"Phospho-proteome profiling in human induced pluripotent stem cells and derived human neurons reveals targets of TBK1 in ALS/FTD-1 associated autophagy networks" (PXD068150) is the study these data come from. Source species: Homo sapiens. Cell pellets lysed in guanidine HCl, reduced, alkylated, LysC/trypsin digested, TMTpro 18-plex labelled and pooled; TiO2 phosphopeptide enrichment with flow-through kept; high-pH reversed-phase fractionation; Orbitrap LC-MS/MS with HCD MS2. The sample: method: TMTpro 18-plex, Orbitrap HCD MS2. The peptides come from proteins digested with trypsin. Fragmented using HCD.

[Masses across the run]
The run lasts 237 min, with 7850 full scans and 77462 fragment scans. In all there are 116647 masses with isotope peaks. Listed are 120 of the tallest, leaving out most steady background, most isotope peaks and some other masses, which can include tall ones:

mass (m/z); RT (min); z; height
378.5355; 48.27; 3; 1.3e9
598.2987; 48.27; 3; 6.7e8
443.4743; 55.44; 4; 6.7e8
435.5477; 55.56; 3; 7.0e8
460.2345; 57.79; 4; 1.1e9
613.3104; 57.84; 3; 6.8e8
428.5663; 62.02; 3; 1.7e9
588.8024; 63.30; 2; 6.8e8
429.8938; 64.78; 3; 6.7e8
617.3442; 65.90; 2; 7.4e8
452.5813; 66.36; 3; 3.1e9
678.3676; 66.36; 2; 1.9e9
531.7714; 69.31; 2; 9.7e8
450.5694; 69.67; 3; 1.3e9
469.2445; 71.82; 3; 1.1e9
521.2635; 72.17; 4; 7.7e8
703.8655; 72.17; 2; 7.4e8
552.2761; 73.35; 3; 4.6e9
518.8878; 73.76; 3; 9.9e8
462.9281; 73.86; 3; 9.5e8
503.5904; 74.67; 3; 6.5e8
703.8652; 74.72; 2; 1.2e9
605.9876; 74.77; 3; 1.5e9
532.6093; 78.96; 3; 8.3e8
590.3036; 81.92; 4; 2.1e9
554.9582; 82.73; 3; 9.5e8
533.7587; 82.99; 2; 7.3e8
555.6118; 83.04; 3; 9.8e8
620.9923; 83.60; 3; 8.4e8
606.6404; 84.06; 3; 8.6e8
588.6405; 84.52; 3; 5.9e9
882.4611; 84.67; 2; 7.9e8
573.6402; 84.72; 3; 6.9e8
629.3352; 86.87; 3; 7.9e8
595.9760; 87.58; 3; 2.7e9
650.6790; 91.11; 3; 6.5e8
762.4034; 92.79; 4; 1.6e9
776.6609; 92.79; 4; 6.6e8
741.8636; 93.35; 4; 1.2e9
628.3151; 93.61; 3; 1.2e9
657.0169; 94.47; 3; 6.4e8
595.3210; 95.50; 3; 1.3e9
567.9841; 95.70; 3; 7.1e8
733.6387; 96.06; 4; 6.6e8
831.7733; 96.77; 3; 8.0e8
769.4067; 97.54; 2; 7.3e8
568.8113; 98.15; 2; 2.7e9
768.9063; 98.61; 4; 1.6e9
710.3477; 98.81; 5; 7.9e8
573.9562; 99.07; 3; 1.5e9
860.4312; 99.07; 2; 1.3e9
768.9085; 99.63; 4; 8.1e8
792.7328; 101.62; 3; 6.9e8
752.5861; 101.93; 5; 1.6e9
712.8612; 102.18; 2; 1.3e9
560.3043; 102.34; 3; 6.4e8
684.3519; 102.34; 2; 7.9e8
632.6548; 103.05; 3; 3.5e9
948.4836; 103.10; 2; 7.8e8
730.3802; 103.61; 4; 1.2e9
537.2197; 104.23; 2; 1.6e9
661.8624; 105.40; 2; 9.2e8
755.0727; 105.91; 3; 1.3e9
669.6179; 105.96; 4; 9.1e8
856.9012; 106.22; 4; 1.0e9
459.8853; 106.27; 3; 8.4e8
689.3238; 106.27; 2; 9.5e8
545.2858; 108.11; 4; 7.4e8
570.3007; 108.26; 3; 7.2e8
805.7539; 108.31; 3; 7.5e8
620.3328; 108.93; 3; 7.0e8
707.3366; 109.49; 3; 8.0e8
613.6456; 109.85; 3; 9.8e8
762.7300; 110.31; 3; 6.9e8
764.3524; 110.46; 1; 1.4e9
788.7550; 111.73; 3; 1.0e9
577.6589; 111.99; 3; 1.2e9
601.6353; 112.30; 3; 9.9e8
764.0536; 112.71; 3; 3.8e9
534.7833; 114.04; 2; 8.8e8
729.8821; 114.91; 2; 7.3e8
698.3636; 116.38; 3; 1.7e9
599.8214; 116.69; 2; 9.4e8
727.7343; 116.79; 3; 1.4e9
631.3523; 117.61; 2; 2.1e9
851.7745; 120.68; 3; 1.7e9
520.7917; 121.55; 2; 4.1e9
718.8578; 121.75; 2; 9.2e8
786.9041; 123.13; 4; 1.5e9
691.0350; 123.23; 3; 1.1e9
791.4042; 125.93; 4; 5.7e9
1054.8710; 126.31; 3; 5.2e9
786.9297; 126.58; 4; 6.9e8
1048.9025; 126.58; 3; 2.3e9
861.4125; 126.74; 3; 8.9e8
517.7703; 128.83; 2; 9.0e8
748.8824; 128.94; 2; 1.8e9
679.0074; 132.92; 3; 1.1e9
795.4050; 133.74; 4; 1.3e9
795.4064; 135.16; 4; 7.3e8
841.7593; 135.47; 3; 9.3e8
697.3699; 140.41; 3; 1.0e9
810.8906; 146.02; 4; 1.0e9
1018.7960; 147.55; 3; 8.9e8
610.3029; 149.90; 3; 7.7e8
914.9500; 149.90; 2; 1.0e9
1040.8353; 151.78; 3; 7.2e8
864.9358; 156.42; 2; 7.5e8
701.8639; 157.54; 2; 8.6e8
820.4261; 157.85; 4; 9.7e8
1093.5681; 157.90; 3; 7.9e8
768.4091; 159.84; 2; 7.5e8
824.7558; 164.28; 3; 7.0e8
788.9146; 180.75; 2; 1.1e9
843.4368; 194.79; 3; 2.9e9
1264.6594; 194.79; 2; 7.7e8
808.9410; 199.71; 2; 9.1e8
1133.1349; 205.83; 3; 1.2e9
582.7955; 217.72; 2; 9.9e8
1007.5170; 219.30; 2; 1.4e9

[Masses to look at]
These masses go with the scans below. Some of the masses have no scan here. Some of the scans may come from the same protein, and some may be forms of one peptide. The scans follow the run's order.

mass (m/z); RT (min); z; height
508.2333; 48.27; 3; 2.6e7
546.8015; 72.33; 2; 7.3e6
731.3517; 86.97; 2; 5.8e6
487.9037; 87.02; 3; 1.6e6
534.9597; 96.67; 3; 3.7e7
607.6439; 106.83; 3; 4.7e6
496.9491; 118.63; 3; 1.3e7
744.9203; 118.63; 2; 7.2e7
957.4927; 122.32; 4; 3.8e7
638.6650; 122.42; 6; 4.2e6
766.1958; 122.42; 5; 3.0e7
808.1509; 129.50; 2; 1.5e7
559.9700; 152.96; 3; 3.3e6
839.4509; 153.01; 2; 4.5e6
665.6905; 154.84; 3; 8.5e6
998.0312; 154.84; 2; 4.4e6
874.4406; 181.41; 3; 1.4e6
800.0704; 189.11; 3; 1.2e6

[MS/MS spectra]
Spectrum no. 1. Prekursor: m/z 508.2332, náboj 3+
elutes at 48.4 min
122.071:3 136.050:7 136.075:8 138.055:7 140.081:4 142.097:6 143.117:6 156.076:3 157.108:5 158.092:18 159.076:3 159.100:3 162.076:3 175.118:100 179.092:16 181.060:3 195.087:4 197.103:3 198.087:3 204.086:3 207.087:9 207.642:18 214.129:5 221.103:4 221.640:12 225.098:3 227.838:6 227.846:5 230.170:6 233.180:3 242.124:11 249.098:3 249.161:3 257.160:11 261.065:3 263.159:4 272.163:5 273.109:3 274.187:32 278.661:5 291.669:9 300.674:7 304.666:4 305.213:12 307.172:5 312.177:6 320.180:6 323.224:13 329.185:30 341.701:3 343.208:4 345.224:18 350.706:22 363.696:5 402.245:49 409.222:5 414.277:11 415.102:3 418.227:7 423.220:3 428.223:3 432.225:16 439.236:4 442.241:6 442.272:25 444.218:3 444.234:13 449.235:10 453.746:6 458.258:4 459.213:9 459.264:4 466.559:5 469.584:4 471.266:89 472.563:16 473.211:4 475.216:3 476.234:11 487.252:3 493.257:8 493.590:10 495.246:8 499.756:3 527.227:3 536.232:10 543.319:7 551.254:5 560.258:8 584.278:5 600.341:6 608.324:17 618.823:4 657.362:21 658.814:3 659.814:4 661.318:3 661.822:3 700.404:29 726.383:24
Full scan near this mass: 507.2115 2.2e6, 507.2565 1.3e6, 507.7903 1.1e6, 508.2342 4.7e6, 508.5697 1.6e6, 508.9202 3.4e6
Putative peptide: [+304.2071]-HASDDDDAESR picked at isotope +1
Confidence in the match: 0.70
Source protein: INO80 complex subunit D (INO80D, Q53TQ3), if the peptide is right
Assigned peaks: 157.108 -> y1-H2O, 158.092 -> y1-NH3, 175.118 -> y1, 221.640 -> b1++, 257.160 -> b2++, 291.669 -> b3-H2O++, 300.674 -> b3++, 305.213 -> tag ion, 414.277 -> a1, 442.272 -> b1, 444.218 -> y4-H2O, 473.211 -> b6++, 600.341 -> b3

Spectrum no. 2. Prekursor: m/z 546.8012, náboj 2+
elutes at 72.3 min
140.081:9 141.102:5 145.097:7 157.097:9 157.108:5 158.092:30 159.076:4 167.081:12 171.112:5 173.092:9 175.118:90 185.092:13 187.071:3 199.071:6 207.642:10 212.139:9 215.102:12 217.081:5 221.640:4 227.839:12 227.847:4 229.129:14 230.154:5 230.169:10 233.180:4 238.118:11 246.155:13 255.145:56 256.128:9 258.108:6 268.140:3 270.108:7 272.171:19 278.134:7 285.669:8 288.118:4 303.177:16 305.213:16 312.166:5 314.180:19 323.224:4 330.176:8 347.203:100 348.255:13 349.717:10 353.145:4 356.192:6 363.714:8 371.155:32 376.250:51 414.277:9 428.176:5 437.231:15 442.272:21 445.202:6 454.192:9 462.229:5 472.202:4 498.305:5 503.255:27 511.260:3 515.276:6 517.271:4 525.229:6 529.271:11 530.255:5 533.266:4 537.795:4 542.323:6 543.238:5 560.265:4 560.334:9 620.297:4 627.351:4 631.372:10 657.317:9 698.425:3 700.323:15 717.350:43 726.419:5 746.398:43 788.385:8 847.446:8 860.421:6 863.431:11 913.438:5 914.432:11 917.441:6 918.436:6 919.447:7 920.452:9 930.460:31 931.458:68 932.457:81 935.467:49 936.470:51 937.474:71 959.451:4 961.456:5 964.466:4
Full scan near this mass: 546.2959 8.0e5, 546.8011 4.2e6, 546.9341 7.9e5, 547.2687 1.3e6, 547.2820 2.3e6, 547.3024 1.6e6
Putative peptide: [+304.2071]-APSADTAR
Confidence in the match: 0.99
Source protein: Spindlin interactor and repressor of chromatin-binding protein (SPINDOC, Q9BUA3)
Assigned peaks: 157.108 -> y1-H2O, 158.092 -> y1-NH3, 175.118 -> y1, 229.129 -> y2-NH3, 238.118 -> int(PSA-H2O), 246.155 -> y2, 256.128 -> int(PSA), 270.108 -> int(ADT-H2O), 288.118 -> int(ADT), 305.213 -> tag ion, 330.176 -> y3-NH3, 347.203 -> y3, 348.255 -> a1, 371.155 -> int(PSAD), 376.250 -> b1, 445.202 -> y4-NH3, 462.229 -> y4, 472.202 -> int(PSADT), 533.266 -> y5, 537.795 -> parent-H2O++, 542.323 -> b3-H2O, 543.238 -> int(PSADTA), 560.334 -> b3, 620.297 -> y6, 631.372 -> b4, 700.323 -> y7-NH3, 717.350 -> y7, 746.398 -> b5, 847.446 -> b6

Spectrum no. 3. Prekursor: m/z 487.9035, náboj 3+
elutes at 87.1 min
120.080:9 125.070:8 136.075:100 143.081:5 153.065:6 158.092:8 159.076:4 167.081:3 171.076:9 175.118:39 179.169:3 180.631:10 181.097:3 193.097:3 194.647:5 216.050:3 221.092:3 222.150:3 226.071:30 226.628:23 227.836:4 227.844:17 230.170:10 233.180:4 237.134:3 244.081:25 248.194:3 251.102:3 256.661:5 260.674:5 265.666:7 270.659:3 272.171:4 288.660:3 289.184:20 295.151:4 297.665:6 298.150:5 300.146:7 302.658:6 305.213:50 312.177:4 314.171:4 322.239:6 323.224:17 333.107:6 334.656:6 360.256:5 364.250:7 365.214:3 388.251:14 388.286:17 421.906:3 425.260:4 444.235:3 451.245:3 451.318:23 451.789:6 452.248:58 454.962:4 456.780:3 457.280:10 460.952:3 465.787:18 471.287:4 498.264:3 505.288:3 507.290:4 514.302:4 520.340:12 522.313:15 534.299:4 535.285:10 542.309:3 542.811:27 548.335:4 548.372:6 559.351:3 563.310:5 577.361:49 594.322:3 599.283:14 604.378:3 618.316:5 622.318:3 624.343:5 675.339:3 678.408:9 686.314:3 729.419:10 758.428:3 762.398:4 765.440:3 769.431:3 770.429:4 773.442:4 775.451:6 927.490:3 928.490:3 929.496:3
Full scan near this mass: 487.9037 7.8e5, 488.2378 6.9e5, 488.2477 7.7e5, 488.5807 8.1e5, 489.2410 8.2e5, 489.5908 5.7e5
Putative peptide: [+304.2071]-M[+15.9949]M[+15.9949]STGS[+79.9663]K[+304.2071]
Confidence in the match: 0.99
Source protein: Carboxypeptidase D (CPD, O75976)
Assigned peaks: 260.674 -> y2-H3PO4++, 289.184 -> y3-H3PO4++, 305.213 -> tag ion, 451.318 -> y1, 452.248 -> b1, 520.340 -> y2-H3PO4, 535.285 -> b2-CH4SO, 577.361 -> y3-H3PO4, 599.283 -> b2, 618.316 -> y2, 622.318 -> b3-CH4SO, 675.339 -> y3, 678.408 -> y4-H3PO4, 686.314 -> b3, 765.440 -> y5-H3PO4

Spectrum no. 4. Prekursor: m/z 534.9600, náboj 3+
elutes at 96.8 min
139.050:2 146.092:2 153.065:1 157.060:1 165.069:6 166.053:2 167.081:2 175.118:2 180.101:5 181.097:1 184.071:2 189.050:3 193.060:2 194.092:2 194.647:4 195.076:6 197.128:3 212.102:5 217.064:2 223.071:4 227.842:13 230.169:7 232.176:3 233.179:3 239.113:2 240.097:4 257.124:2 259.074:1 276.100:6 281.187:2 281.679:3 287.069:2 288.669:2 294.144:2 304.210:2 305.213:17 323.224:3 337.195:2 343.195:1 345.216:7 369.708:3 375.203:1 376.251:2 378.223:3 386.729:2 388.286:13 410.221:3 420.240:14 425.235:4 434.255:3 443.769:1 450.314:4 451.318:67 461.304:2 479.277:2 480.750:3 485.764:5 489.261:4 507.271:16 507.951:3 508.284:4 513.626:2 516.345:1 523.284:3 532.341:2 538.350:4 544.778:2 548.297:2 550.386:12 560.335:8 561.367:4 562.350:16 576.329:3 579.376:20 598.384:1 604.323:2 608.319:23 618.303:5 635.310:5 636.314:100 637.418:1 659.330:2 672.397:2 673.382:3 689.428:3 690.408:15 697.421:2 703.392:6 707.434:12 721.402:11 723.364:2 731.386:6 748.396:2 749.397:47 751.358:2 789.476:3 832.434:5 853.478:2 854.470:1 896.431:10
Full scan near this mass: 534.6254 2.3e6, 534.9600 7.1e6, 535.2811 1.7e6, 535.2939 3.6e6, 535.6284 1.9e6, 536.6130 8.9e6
Putative peptide: [+304.2071]-DSEIM[+15.9949]QQK[+304.2071]
Confidence in the match: 0.99
Source protein: Small EDRK-rich factor 2 (SERF2, P84101)
Assigned peaks: 257.124 -> int(QQ), 276.100 -> int(M[+15.9949]Q), 281.679 -> y2-NH3++, 305.213 -> tag ion, 420.240 -> b1, 451.318 -> y1, 479.277 -> a2, 489.261 -> b2-H2O, 507.271 -> b2, 513.626 -> parent-CH4SO+++, 561.367 -> y2-H2O, 562.350 -> y2-NH3, 579.376 -> y2, 608.319 -> a3, 618.303 -> b3-H2O, 636.314 -> b3, 689.428 -> y3-H2O, 690.408 -> y3-NH3, 707.434 -> y3, 721.402 -> a4, 731.386 -> b4-H2O, 749.397 -> b4, 832.434 -> b5-CH4SO, 854.470 -> y4, 896.431 -> b5

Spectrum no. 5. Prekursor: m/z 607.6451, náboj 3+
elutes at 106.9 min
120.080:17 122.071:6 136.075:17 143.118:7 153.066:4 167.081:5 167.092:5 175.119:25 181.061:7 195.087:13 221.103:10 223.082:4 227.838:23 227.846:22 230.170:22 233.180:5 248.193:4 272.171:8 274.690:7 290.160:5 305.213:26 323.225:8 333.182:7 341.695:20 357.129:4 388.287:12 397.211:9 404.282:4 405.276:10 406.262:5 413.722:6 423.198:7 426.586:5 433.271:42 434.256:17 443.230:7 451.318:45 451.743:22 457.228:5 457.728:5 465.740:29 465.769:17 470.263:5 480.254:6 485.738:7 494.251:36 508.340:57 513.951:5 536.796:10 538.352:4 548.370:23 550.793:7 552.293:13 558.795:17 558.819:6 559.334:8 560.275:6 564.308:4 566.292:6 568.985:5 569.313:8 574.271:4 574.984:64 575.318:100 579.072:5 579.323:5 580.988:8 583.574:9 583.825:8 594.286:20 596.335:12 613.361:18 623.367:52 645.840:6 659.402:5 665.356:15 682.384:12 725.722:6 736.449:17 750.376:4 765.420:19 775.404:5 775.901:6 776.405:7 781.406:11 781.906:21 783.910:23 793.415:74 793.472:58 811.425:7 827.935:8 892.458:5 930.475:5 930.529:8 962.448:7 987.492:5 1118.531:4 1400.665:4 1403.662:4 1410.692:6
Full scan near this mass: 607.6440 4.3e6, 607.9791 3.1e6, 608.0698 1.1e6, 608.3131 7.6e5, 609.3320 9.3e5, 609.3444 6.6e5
Putative peptide: [+304.2071]-QYS[+79.9663]QHGLDGK[+304.2071]
Confidence in the match: 0.99
Source protein: Exocyst complex component 7 (EXOC7, Q9UPT5)
Assigned peaks: 136.075 -> immonium Y, 167.092 -> int(HG-CO), 195.087 -> int(HG), 305.213 -> tag ion, 405.276 -> a1, 423.198 -> int(HGLD), 433.271 -> b1, 451.318 -> y1, 465.740 -> b5-H3PO4++, 465.769 -> y6++, 494.251 -> b6-H3PO4++, 508.340 -> y2, 550.793 -> b7-H3PO4++, 564.308 -> y8-H3PO4++, 574.984 -> parent-H3PO4+++, 575.318 -> parent-H3PO4+++ 13C, 596.335 -> b2, 623.367 -> y3, 645.840 -> y9-H3PO4++, 665.356 -> b3-H3PO4, 736.449 -> y4, 793.415 -> b4-H3PO4, 793.472 -> y5, 930.475 -> b5-H3PO4, 930.529 -> y6, 987.492 -> b6-H3PO4

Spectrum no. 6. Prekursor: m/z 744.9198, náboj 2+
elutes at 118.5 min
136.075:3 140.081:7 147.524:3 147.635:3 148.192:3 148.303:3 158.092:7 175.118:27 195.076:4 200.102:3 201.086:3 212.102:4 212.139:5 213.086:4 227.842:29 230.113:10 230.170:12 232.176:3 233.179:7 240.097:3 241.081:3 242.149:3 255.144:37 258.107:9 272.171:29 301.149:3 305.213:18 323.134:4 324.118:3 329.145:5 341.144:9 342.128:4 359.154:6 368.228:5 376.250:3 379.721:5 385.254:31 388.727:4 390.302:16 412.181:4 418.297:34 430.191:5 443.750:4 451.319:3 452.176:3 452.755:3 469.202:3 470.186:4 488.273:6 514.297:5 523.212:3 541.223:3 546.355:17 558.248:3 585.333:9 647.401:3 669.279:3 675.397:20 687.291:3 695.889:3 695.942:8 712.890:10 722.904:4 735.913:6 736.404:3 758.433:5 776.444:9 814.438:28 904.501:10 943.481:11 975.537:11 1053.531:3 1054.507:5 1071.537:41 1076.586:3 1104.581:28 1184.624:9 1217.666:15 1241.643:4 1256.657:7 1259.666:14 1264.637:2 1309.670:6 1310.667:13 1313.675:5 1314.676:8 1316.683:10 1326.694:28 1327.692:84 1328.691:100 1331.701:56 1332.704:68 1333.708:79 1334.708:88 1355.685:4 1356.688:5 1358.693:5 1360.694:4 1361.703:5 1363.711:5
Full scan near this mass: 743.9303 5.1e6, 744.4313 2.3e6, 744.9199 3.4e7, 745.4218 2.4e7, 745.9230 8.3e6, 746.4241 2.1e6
Putative peptide: [+304.2071]-IQETQAELPR
Confidence in the match: 0.99
Source protein: DNA replication licensing factor MCM6 (MCM6, Q14566)
Assigned peaks: 158.092 -> y1-NH3, 175.118 -> y1, 255.144 -> y2-NH3, 272.171 -> y2, 301.149 -> int(TQA), 305.213 -> tag ion, 329.145 -> int(QAE), 341.144 -> int(QET-H2O), 359.154 -> int(QET), 368.228 -> y3-NH3, 385.254 -> y3, 390.302 -> a1, 418.297 -> b1, 430.191 -> int(ETQA), 514.297 -> y4, 546.355 -> b2, 585.333 -> y5, 647.401 -> a3, 675.397 -> b3, 735.913 -> parent-H2O++, 736.404 -> parent-NH3++, 758.433 -> b4-H2O, 776.444 -> b4, 814.438 -> y7, 904.501 -> b5, 943.481 -> y8, 975.537 -> b6, 1053.531 -> y9-H2O, 1054.507 -> y9-NH3, 1071.537 -> y9, 1076.586 -> a7, 1104.581 -> b7, 1217.666 -> b8

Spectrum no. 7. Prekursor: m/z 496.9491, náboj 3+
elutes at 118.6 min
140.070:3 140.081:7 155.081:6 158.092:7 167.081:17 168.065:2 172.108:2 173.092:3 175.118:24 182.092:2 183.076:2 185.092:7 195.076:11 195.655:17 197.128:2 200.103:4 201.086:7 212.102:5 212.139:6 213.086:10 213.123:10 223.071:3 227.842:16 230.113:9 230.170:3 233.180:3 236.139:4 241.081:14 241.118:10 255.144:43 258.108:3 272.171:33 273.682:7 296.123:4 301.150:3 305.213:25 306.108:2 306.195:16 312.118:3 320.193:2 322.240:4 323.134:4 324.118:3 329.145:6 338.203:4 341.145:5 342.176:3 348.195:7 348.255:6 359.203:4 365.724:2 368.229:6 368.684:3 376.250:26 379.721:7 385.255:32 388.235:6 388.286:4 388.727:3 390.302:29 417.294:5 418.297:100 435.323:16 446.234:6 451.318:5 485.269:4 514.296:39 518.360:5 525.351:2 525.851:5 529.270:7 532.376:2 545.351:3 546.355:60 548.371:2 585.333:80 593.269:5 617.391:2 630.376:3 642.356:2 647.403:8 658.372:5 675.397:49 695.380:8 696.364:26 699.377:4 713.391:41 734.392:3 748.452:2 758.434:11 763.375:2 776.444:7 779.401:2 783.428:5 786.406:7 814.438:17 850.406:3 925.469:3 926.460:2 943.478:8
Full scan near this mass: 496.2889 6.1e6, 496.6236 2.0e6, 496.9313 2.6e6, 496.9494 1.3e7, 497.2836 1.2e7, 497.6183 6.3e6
Same neutral mass as scan 6, at another charge and at about the same time. The peaks in common include that scan's b4, y1, y2, y3, y4, y5, y7 and y8.
Putative peptide: [+304.2071]-IQETQAELPR
Confidence in the match: 0.99
Source protein: DNA replication licensing factor MCM6 (MCM6, Q14566)
Assigned peaks: 158.092 -> y1-NH3, 172.108 -> int(QA-CO), 173.092 -> int(AE-CO), 175.118 -> y1, 183.076 -> int(AE-H2O), 200.103 -> int(QA), 201.086 -> int(AE), 212.102 -> int(TQ-H2O), 230.113 -> int(TQ), 255.144 -> y2-NH3, 258.108 -> int(QE), 272.171 -> y2, 301.150 -> int(TQA), 305.213 -> tag ion, 329.145 -> int(QAE), 348.195 -> y6-H2O++, 368.229 -> y3-NH3, 385.255 -> y3, 390.302 -> a1, 418.297 -> b1, 514.296 -> y4, 518.360 -> a2, 546.355 -> b2, 585.333 -> y5, 647.403 -> a3, 658.372 -> b3-NH3, 675.397 -> b3, 695.380 -> y6-H2O, 696.364 -> y6-NH3, 713.391 -> y6, 748.452 -> a4, 758.434 -> b4-H2O, 776.444 -> b4, 814.438 -> y7, 925.469 -> y8-H2O, 926.460 -> y8-NH3, 943.478 -> y8

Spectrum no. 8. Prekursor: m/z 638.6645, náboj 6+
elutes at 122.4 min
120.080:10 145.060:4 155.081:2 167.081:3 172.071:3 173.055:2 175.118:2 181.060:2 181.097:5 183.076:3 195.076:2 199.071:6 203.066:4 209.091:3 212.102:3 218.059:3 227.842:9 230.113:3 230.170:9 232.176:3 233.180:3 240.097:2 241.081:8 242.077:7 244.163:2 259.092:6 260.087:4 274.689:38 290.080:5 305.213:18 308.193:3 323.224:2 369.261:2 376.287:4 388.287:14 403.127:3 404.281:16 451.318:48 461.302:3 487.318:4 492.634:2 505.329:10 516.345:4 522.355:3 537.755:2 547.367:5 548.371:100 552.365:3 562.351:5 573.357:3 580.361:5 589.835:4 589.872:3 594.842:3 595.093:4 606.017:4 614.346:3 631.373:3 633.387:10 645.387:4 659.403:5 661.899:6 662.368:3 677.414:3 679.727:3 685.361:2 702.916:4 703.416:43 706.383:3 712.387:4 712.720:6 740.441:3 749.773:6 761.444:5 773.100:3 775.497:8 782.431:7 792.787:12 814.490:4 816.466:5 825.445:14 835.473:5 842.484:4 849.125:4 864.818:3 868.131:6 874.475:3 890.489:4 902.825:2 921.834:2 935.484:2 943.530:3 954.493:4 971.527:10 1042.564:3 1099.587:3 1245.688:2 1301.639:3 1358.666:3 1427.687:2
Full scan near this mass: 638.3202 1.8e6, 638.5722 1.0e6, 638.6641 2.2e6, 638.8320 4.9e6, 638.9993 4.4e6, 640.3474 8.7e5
Putative peptide: [+304.2071]-VTQQEK[+304.2071]T[+79.9663]PPPRPSPLEAGSDGC[+57.0215]EEPK[+304.2071]
Confidence in the match: 0.90
Close rivals: [+304.2071]-VTQQEK[+304.2071]TPPPRPS[+79.9663]PLEAGSDGC[+57.0215]EEPK[+304.2071] (0.05)
Source protein: Spindlin interactor and repressor of chromatin-binding protein (SPINDOC, Q9BUA3)
Assigned peaks for the first candidate: 145.060 -> int(GS), 173.055 -> int(DG), 203.066 -> int(SD), 212.102 -> int(TQ-H2O), 218.059 -> int(GC[+57.0215]), 230.113 -> int(TQ), 241.081 -> int(EE-H2O), 242.077 -> int(GSD-H2O), 259.092 -> int(EE), 260.087 -> int(GSD), 274.689 -> y2++, 290.080 -> int(C[+57.0215]E), 305.213 -> tag ion, 376.287 -> a1, 404.281 -> b1, 451.318 -> y1, 487.318 -> b2-H2O, 505.329 -> b2, 548.371 -> y2, 562.351 -> int(EK[+304.2071]), 633.387 -> b3, 659.403 -> y3-H2O, 661.899 -> b6++, 677.414 -> y3, 703.416 -> b7-H3PO4++, 712.387 -> b13+++, 712.720 -> b13+++ 13C, 761.444 -> b4, 782.431 -> b15+++, 825.445 -> b16+++, 849.125 -> b17+++, 868.131 -> b18+++, 890.489 -> b5, 935.484 -> b20+++, 954.493 -> b21+++

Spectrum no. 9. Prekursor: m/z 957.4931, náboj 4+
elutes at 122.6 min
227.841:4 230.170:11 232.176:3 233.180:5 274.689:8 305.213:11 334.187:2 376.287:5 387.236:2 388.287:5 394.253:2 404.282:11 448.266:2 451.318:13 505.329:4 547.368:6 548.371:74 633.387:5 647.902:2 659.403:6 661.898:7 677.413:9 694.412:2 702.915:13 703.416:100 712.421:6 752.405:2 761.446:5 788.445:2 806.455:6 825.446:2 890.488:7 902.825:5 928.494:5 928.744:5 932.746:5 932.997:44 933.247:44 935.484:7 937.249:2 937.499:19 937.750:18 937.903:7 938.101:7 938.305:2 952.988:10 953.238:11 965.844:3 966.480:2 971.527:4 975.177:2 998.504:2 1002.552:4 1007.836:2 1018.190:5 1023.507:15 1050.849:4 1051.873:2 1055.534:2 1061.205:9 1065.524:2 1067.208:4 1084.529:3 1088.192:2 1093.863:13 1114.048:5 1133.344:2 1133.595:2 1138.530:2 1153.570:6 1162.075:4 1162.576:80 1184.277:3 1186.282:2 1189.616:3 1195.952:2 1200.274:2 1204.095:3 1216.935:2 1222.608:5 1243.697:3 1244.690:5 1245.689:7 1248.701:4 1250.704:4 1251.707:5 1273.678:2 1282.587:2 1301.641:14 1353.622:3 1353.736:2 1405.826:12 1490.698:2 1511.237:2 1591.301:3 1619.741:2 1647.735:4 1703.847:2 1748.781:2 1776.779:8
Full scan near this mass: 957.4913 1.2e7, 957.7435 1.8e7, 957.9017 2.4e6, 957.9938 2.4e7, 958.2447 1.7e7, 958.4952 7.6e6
Same neutral mass as scan 8, at another charge and at about the same time. Shared peaks include scan 8's b5, b6++, b16+++, b20+++, y1, y2, y2++ and y3.
Putative peptide: [+304.2071]-VTQQEK[+304.2071]T[+79.9663]PPPRPSPLEAGSDGC[+57.0215]EEPK[+304.2071]
Confidence in the match: 0.99
Source protein: Spindlin interactor and repressor of chromatin-binding protein (SPINDOC, Q9BUA3)
Assigned peaks: 274.689 -> y2++, 305.213 -> tag ion, 376.287 -> a1, 404.282 -> b1, 448.266 -> int(PPPR), 451.318 -> y1, 505.329 -> b2, 548.371 -> y2, 633.387 -> b3, 659.403 -> y3-H2O, 661.898 -> b6++, 677.413 -> y3, 703.416 -> b7-H3PO4++, 752.405 -> b7++, 761.446 -> b4, 788.445 -> y4-H2O, 806.455 -> y4, 825.446 -> b16+++, 890.488 -> b5, 932.997 -> parent-H3PO4++++, 933.247 -> parent-H3PO4++++ 13C, 935.484 -> b20+++, 952.988 -> parent-H2O++++, 953.238 -> parent-NH3++++, 966.480 -> y5, 1007.836 -> b22+++, 1023.507 -> y6, 1050.849 -> b23+++, 1065.524 -> y17++, 1093.863 -> b24+++, 1114.048 -> y18++, 1138.530 -> y7, 1153.570 -> y19-H2O++, 1162.576 -> y19++, 1204.095 -> y20-H3PO4++, 1282.587 -> y9, 1353.622 -> y10, 1353.736 -> b20-H3PO4++, 1405.826 -> b7-H3PO4, 1511.237 -> b22++, 1591.301 -> b24-H3PO4++

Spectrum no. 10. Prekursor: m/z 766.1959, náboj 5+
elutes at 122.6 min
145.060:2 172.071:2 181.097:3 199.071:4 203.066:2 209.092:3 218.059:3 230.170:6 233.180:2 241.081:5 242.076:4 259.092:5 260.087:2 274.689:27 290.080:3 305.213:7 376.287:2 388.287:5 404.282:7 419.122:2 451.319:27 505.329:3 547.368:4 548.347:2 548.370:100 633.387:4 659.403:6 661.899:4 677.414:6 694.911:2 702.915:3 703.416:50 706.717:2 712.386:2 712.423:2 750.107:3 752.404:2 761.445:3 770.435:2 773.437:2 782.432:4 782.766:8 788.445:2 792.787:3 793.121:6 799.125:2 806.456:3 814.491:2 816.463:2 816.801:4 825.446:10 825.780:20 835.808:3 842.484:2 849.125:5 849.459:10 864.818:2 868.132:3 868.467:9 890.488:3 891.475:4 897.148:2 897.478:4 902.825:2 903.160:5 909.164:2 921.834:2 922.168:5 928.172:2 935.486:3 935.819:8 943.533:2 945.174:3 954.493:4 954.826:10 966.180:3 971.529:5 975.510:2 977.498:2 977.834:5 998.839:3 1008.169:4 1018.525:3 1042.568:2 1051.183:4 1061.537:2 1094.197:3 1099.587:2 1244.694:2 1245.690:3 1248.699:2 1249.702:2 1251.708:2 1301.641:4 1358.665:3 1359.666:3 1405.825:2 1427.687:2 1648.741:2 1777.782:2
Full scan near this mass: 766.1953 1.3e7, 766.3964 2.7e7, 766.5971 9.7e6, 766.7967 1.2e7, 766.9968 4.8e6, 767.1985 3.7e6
The same neutral mass as scan 9, in a different charge state and at about the same time. Recurring here: scan 9's b7++, b16+++, b20+++, y1, y2, y2++, y3 and y4.
Putative peptide: [+304.2071]-VTQQEK[+304.2071]T[+79.9663]PPPRPSPLEAGSDGC[+57.0215]EEPK[+304.2071]
Confidence in the match: 0.95
Source protein: Spindlin interactor and repressor of chromatin-binding protein (SPINDOC, Q9BUA3)
Assigned peaks: 145.060 -> int(GS), 203.066 -> int(SD), 218.059 -> int(GC[+57.0215]), 241.081 -> int(EE-H2O), 242.076 -> int(GSD-H2O), 259.092 -> int(EE), 260.087 -> int(GSD), 274.689 -> y2++, 290.080 -> int(C[+57.0215]E), 305.213 -> tag ion, 376.287 -> a1, 404.282 -> b1, 419.122 -> int(C[+57.0215]EE), 451.319 -> y1, 505.329 -> b2, 548.370 -> y2, 633.387 -> b3, 659.403 -> y3-H2O, 661.899 -> b6++, 677.414 -> y3, 703.416 -> b7-H3PO4++, 712.386 -> b13+++, 752.404 -> b7++, 761.445 -> b4, 782.432 -> b15+++, 782.766 -> b15+++ 13C, 788.445 -> y4-H2O, 806.456 -> y4, 825.446 -> b16+++, 825.780 -> b16+++ 13C, 849.125 -> b17+++, 849.459 -> b9++, 868.132 -> b18+++, 868.467 -> b18+++ 13C, 890.488 -> b5, 897.148 -> b19+++, 897.478 -> b19+++ 13C, 935.486 -> b20+++, 935.819 -> b20+++ 13C, 954.493 -> b21+++, 954.826 -> b21+++ 13C, 1405.825 -> b7-H3PO4

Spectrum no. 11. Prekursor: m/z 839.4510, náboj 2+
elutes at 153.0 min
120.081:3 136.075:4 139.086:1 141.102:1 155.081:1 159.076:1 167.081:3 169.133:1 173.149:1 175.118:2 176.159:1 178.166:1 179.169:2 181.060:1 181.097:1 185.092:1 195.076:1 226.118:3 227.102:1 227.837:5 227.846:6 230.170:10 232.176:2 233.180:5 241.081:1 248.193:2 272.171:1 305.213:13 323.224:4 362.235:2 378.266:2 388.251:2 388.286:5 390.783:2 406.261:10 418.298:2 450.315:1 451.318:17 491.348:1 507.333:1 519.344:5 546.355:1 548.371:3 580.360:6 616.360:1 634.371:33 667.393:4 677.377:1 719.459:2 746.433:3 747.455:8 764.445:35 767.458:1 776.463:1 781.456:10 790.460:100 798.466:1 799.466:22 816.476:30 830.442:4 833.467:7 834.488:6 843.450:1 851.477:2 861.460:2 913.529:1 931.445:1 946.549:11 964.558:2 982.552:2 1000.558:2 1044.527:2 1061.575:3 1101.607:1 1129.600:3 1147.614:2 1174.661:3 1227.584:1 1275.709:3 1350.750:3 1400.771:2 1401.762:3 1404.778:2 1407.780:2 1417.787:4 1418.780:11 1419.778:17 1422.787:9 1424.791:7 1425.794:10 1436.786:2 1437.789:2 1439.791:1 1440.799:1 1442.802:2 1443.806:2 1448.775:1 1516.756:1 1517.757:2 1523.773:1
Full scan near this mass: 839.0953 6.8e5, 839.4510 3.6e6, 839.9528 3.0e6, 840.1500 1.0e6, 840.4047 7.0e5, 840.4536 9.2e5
Putative peptide: [+304.2071]-TLDLS[+79.9663]PSEK[+304.2071]
Confidence in the match: 0.99
Source protein: Spindlin interactor and repressor of chromatin-binding protein (SPINDOC, Q9BUA3)
Assigned peaks: 167.081 -> int(PS-H2O), 185.092 -> int(PS), 305.213 -> tag ion, 378.266 -> a1, 406.261 -> b1, 451.318 -> y1, 491.348 -> a2, 519.344 -> b2, 580.360 -> y2, 616.360 -> b3-H2O, 634.371 -> b3, 667.393 -> y3, 719.459 -> a4, 746.433 -> y4-H2O, 747.455 -> b4, 764.445 -> y4, 790.460 -> parent-H3PO4++, 816.476 -> b5-H3PO4, 830.442 -> parent-H2O++, 833.467 -> y5-H3PO4, 913.529 -> b6-H3PO4, 931.445 -> y5, 946.549 -> y6-H3PO4, 1000.558 -> b7-H3PO4, 1044.527 -> y6, 1061.575 -> y7-H3PO4, 1129.600 -> b8-H3PO4, 1174.661 -> y8-H3PO4, 1227.584 -> b8

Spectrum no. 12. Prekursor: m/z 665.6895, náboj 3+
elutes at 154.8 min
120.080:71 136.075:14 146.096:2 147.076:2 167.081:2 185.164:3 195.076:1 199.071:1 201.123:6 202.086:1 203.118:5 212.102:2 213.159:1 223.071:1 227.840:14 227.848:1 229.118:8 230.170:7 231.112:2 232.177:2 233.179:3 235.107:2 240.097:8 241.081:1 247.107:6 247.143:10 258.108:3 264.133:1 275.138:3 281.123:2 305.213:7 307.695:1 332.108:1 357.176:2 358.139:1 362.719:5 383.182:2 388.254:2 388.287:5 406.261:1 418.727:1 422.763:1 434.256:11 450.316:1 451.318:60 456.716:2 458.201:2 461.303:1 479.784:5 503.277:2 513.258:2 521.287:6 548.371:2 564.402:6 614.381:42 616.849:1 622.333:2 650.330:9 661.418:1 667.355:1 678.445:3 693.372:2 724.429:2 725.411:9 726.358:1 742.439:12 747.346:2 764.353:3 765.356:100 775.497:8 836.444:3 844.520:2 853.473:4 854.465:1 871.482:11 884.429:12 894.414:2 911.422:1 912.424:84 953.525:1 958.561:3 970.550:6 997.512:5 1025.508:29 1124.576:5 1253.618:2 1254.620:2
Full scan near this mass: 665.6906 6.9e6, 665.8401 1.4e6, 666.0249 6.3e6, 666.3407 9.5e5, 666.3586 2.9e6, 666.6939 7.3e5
Putative peptide: [+304.2071]-ESEDFIVEQYK[+304.2071]
Confidence in the match: 0.99
Source protein: DNA replication licensing factor MCM6 (MCM6, Q14566)
Assigned peaks: 120.080 -> immonium F, 136.075 -> immonium Y, 185.164 -> int(IV-CO), 201.123 -> int(VE-CO), 213.159 -> int(IV), 229.118 -> int(VE), 240.097 -> int(EQ-H2O), 258.108 -> int(EQ), 305.213 -> tag ion, 307.695 -> y2++, 332.108 -> int(SED), 357.176 -> int(VEQ), 406.261 -> a1, 434.256 -> b1, 451.318 -> y1, 503.277 -> b2-H2O, 521.287 -> b2, 614.381 -> y2, 622.333 -> a3, 650.330 -> b3, 724.429 -> y3-H2O, 725.411 -> y3-NH3, 742.439 -> y3, 747.346 -> b4-H2O, 765.356 -> b4, 853.473 -> y4-H2O, 871.482 -> y4, 884.429 -> a5, 894.414 -> b5-H2O, 912.424 -> b5, 953.525 -> y5-NH3, 970.550 -> y5, 997.512 -> a6, 1025.508 -> b6, 1124.576 -> b7, 1253.618 -> b8, 1254.620 -> b8 13C

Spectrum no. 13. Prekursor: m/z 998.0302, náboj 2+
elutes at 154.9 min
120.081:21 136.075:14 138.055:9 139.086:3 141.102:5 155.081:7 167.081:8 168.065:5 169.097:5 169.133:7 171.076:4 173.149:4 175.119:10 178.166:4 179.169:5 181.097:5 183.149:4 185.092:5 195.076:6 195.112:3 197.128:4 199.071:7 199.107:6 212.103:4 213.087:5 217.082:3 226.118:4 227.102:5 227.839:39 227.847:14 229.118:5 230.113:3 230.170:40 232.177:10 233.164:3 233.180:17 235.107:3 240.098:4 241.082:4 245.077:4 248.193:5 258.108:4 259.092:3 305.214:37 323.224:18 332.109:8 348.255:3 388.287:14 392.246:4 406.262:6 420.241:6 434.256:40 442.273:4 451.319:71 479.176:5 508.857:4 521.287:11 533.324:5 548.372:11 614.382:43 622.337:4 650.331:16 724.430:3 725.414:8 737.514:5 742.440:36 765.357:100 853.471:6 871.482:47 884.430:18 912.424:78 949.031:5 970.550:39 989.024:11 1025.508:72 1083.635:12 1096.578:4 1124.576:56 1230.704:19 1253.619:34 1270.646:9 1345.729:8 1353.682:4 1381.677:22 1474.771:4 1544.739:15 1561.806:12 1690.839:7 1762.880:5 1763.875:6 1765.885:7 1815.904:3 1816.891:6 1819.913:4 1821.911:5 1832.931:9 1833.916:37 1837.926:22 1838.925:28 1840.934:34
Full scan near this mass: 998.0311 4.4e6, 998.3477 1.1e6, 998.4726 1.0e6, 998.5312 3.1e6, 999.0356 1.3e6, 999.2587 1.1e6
The same neutral mass as scan 12, at another charge and at about the same time. Shared peaks include scan 12's b6, b7, b8, y1, y2, y3, y4 and y5.
Putative peptide: [+304.2071]-ESEDFIVEQYK[+304.2071]
Confidence in the match: 0.99
Source protein: DNA replication licensing factor MCM6 (MCM6, Q14566)
Assigned peaks: 120.081 -> immonium F, 136.075 -> immonium Y, 199.071 -> int(SE-H2O), 217.082 -> int(SE), 229.118 -> int(VE), 230.113 -> int(EQ-CO), 240.098 -> int(EQ-H2O), 245.077 -> int(ED), 258.108 -> int(EQ), 305.214 -> tag ion, 332.109 -> int(SED), 406.262 -> a1, 434.256 -> b1, 451.319 -> y1, 479.176 -> int(SEDF), 521.287 -> b2, 614.382 -> y2, 622.337 -> a3, 650.331 -> b3, 724.430 -> y3-H2O, 725.414 -> y3-NH3, 742.440 -> y3, 765.357 -> b4, 853.471 -> y4-H2O, 871.482 -> y4, 884.430 -> a5, 912.424 -> b5, 970.550 -> y5, 989.024 -> parent-H2O++, 1025.508 -> b6, 1083.635 -> y6, 1096.578 -> a7, 1124.576 -> b7, 1230.704 -> y7, 1253.619 -> b8, 1345.729 -> y8, 1353.682 -> a9, 1381.677 -> b9, 1474.771 -> y9, 1544.739 -> b10, 1561.806 -> y10

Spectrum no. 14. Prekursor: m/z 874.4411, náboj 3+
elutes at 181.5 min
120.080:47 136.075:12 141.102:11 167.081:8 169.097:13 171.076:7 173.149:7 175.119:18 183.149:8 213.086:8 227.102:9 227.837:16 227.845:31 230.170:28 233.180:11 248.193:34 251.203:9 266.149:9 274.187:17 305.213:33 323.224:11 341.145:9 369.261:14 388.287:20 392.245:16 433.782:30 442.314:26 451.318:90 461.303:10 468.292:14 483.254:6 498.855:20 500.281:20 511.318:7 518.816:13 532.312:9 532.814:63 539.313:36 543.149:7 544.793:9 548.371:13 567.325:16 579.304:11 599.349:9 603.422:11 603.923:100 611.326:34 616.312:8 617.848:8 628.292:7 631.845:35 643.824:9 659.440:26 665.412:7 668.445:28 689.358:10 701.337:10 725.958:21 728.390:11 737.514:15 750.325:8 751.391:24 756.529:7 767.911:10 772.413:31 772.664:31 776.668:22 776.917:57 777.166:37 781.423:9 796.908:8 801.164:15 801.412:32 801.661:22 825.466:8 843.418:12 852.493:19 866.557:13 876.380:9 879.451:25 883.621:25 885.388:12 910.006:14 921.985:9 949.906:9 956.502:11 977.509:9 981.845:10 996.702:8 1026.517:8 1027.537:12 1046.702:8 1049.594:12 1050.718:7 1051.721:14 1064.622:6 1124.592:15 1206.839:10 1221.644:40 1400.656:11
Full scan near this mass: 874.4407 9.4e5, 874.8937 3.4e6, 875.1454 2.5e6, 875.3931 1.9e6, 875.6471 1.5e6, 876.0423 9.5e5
Putative peptide: [+304.2071]-SFPDQFSTGEPPALDEVPEVR
Confidence in the match: 0.99
Source protein: Carboxypeptidase D (CPD, O75976)
Assigned peaks: 120.080 -> immonium F, 175.119 -> y1, 266.149 -> int(PPA), 274.187 -> y2, 305.213 -> tag ion, 341.145 -> int(PDQ), 392.245 -> b1, 483.254 -> y4-NH3, 500.281 -> y4, 511.318 -> a2, 539.313 -> b2, 599.349 -> y5, 611.326 -> y11++, 728.390 -> y6, 751.391 -> b4, 843.418 -> y7, 879.451 -> b5, 956.502 -> y8, 1026.517 -> b6, 1027.537 -> y9, 1124.592 -> y10, 1221.644 -> y11, 1400.656 -> b10

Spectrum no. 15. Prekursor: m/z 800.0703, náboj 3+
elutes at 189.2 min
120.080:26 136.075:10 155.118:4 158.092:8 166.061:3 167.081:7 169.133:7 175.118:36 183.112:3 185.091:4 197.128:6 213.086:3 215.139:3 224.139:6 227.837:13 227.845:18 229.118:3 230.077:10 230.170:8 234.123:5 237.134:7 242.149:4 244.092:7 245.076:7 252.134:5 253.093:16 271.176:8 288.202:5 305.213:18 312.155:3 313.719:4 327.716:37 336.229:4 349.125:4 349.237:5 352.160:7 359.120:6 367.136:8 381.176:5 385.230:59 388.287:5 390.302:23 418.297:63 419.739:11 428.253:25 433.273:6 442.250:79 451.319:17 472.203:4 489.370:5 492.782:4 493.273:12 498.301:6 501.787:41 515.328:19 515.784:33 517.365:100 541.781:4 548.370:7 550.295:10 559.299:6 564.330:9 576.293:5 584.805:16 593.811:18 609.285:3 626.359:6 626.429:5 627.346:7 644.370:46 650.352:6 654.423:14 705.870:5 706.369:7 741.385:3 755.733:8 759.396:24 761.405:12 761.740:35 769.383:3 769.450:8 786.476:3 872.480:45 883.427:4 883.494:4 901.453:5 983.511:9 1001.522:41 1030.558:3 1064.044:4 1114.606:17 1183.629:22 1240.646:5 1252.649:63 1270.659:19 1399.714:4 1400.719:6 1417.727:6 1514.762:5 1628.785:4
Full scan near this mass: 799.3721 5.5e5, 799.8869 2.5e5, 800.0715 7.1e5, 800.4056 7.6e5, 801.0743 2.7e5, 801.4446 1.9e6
Putative peptide: [+304.2071]-IVHDNFSS[+79.9663]LELDENLLR
Confidence in the match: 0.90
Close rivals: [+304.2071]-IVHDNFS[+79.9663]SLELDENLLR (0.05)
Source protein: INO80 complex subunit D (INO80D, Q53TQ3)
Assigned peaks for the first candidate: 120.080 -> immonium F, 158.092 -> y1-NH3, 175.118 -> y1, 229.118 -> int(LD), 230.077 -> int(DN), 237.134 -> int(VH), 244.092 -> int(EN), 245.076 -> int(DE), 253.093 -> int(HD), 271.176 -> y2-NH3, 288.202 -> y2, 305.213 -> tag ion, 327.716 -> b3++, 352.160 -> int(VHD), 359.120 -> int(DEN), 367.136 -> int(HDN), 385.230 -> b4++, 390.302 -> a1, 418.297 -> b1, 442.250 -> b5++, 472.203 -> int(LDEN), 489.370 -> a2, 498.301 -> y4-NH3, 515.328 -> y4, 515.784 -> b6++, 517.365 -> b2, 550.295 -> b7-H2O++, 559.299 -> b7++, 593.811 -> b8-H3PO4++, 626.359 -> y5-H2O, 626.429 -> a3, 627.346 -> y5-NH3, 644.370 -> y5, 650.352 -> b9-H3PO4++, 654.423 -> b3, 741.385 -> y6-H2O, 759.396 -> y6, 769.450 -> b4, 872.480 -> y7, 883.494 -> b5, 983.511 -> y8-H2O, 1001.522 -> y8, 1030.558 -> b6, 1114.606 -> y9, 1183.629 -> y10-H3PO4, 1270.659 -> y11-H3PO4, 1417.727 -> y12-H3PO4

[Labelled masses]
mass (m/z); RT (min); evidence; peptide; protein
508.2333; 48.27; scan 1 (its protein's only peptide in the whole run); [+304.2071]-HASDDDDAESR picked at isotope +1 (uncertain); INO80D, if the peptide is right (rests on one peptide)
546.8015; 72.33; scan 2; [+304.2071]-APSADTAR; SPINDOC
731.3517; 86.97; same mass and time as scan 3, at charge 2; [+304.2071]-M[+15.9949]M[+15.9949]STGS[+79.9663]K[+304.2071]; CPD
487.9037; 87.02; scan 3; [+304.2071]-M[+15.9949]M[+15.9949]STGS[+79.9663]K[+304.2071]; CPD
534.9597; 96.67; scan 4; [+304.2071]-DSEIM[+15.9949]QQK[+304.2071]; SERF2
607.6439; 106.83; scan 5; [+304.2071]-QYS[+79.9663]QHGLDGK[+304.2071]; EXOC7
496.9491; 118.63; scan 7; [+304.2071]-IQETQAELPR; MCM6
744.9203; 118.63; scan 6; [+304.2071]-IQETQAELPR; MCM6
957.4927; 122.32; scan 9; [+304.2071]-VTQQEK[+304.2071]T[+79.9663]PPPRPSPLEAGSDGC[+57.0215]EEPK[+304.2071]; SPINDOC
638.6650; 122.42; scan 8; [+304.2071]-VTQQEK[+304.2071]T[+79.9663]PPPRPSPLEAGSDGC[+57.0215]EEPK[+304.2071] (site uncertain); SPINDOC
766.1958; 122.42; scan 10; [+304.2071]-VTQQEK[+304.2071]T[+79.9663]PPPRPSPLEAGSDGC[+57.0215]EEPK[+304.2071]; SPINDOC
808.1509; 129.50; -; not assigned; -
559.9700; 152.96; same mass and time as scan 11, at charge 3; [+304.2071]-TLDLS[+79.9663]PSEK[+304.2071]; SPINDOC
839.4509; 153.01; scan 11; [+304.2071]-TLDLS[+79.9663]PSEK[+304.2071]; SPINDOC
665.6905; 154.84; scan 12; [+304.2071]-ESEDFIVEQYK[+304.2071]; MCM6
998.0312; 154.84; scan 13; [+304.2071]-ESEDFIVEQYK[+304.2071]; MCM6
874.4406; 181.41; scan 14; [+304.2071]-SFPDQFSTGEPPALDEVPEVR; CPD
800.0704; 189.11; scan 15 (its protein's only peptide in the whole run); [+304.2071]-IVHDNFSS[+79.9663]LELDENLLR (site uncertain); INO80D (rests on one peptide)

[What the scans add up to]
- Scans 2, 8, 9, 10 and 11: 3 peptides of Spindlin interactor and repressor of chromatin-binding protein (SPINDOC, Q9BUA3). These scans cover residues 43-68, 100-107 and 117-125 of its 381 residues.
- Scans 3 and 14: 2 peptides of Carboxypeptidase D (CPD, O75976). These scans cover residues 219-239 and 1350-1356 of its 1380 residues.
- Scans 6, 7, 12 and 13: 2 peptides of DNA replication licensing factor MCM6 (MCM6, Q14566). These scans cover residues 208-217 and 589-599 of its 821 residues.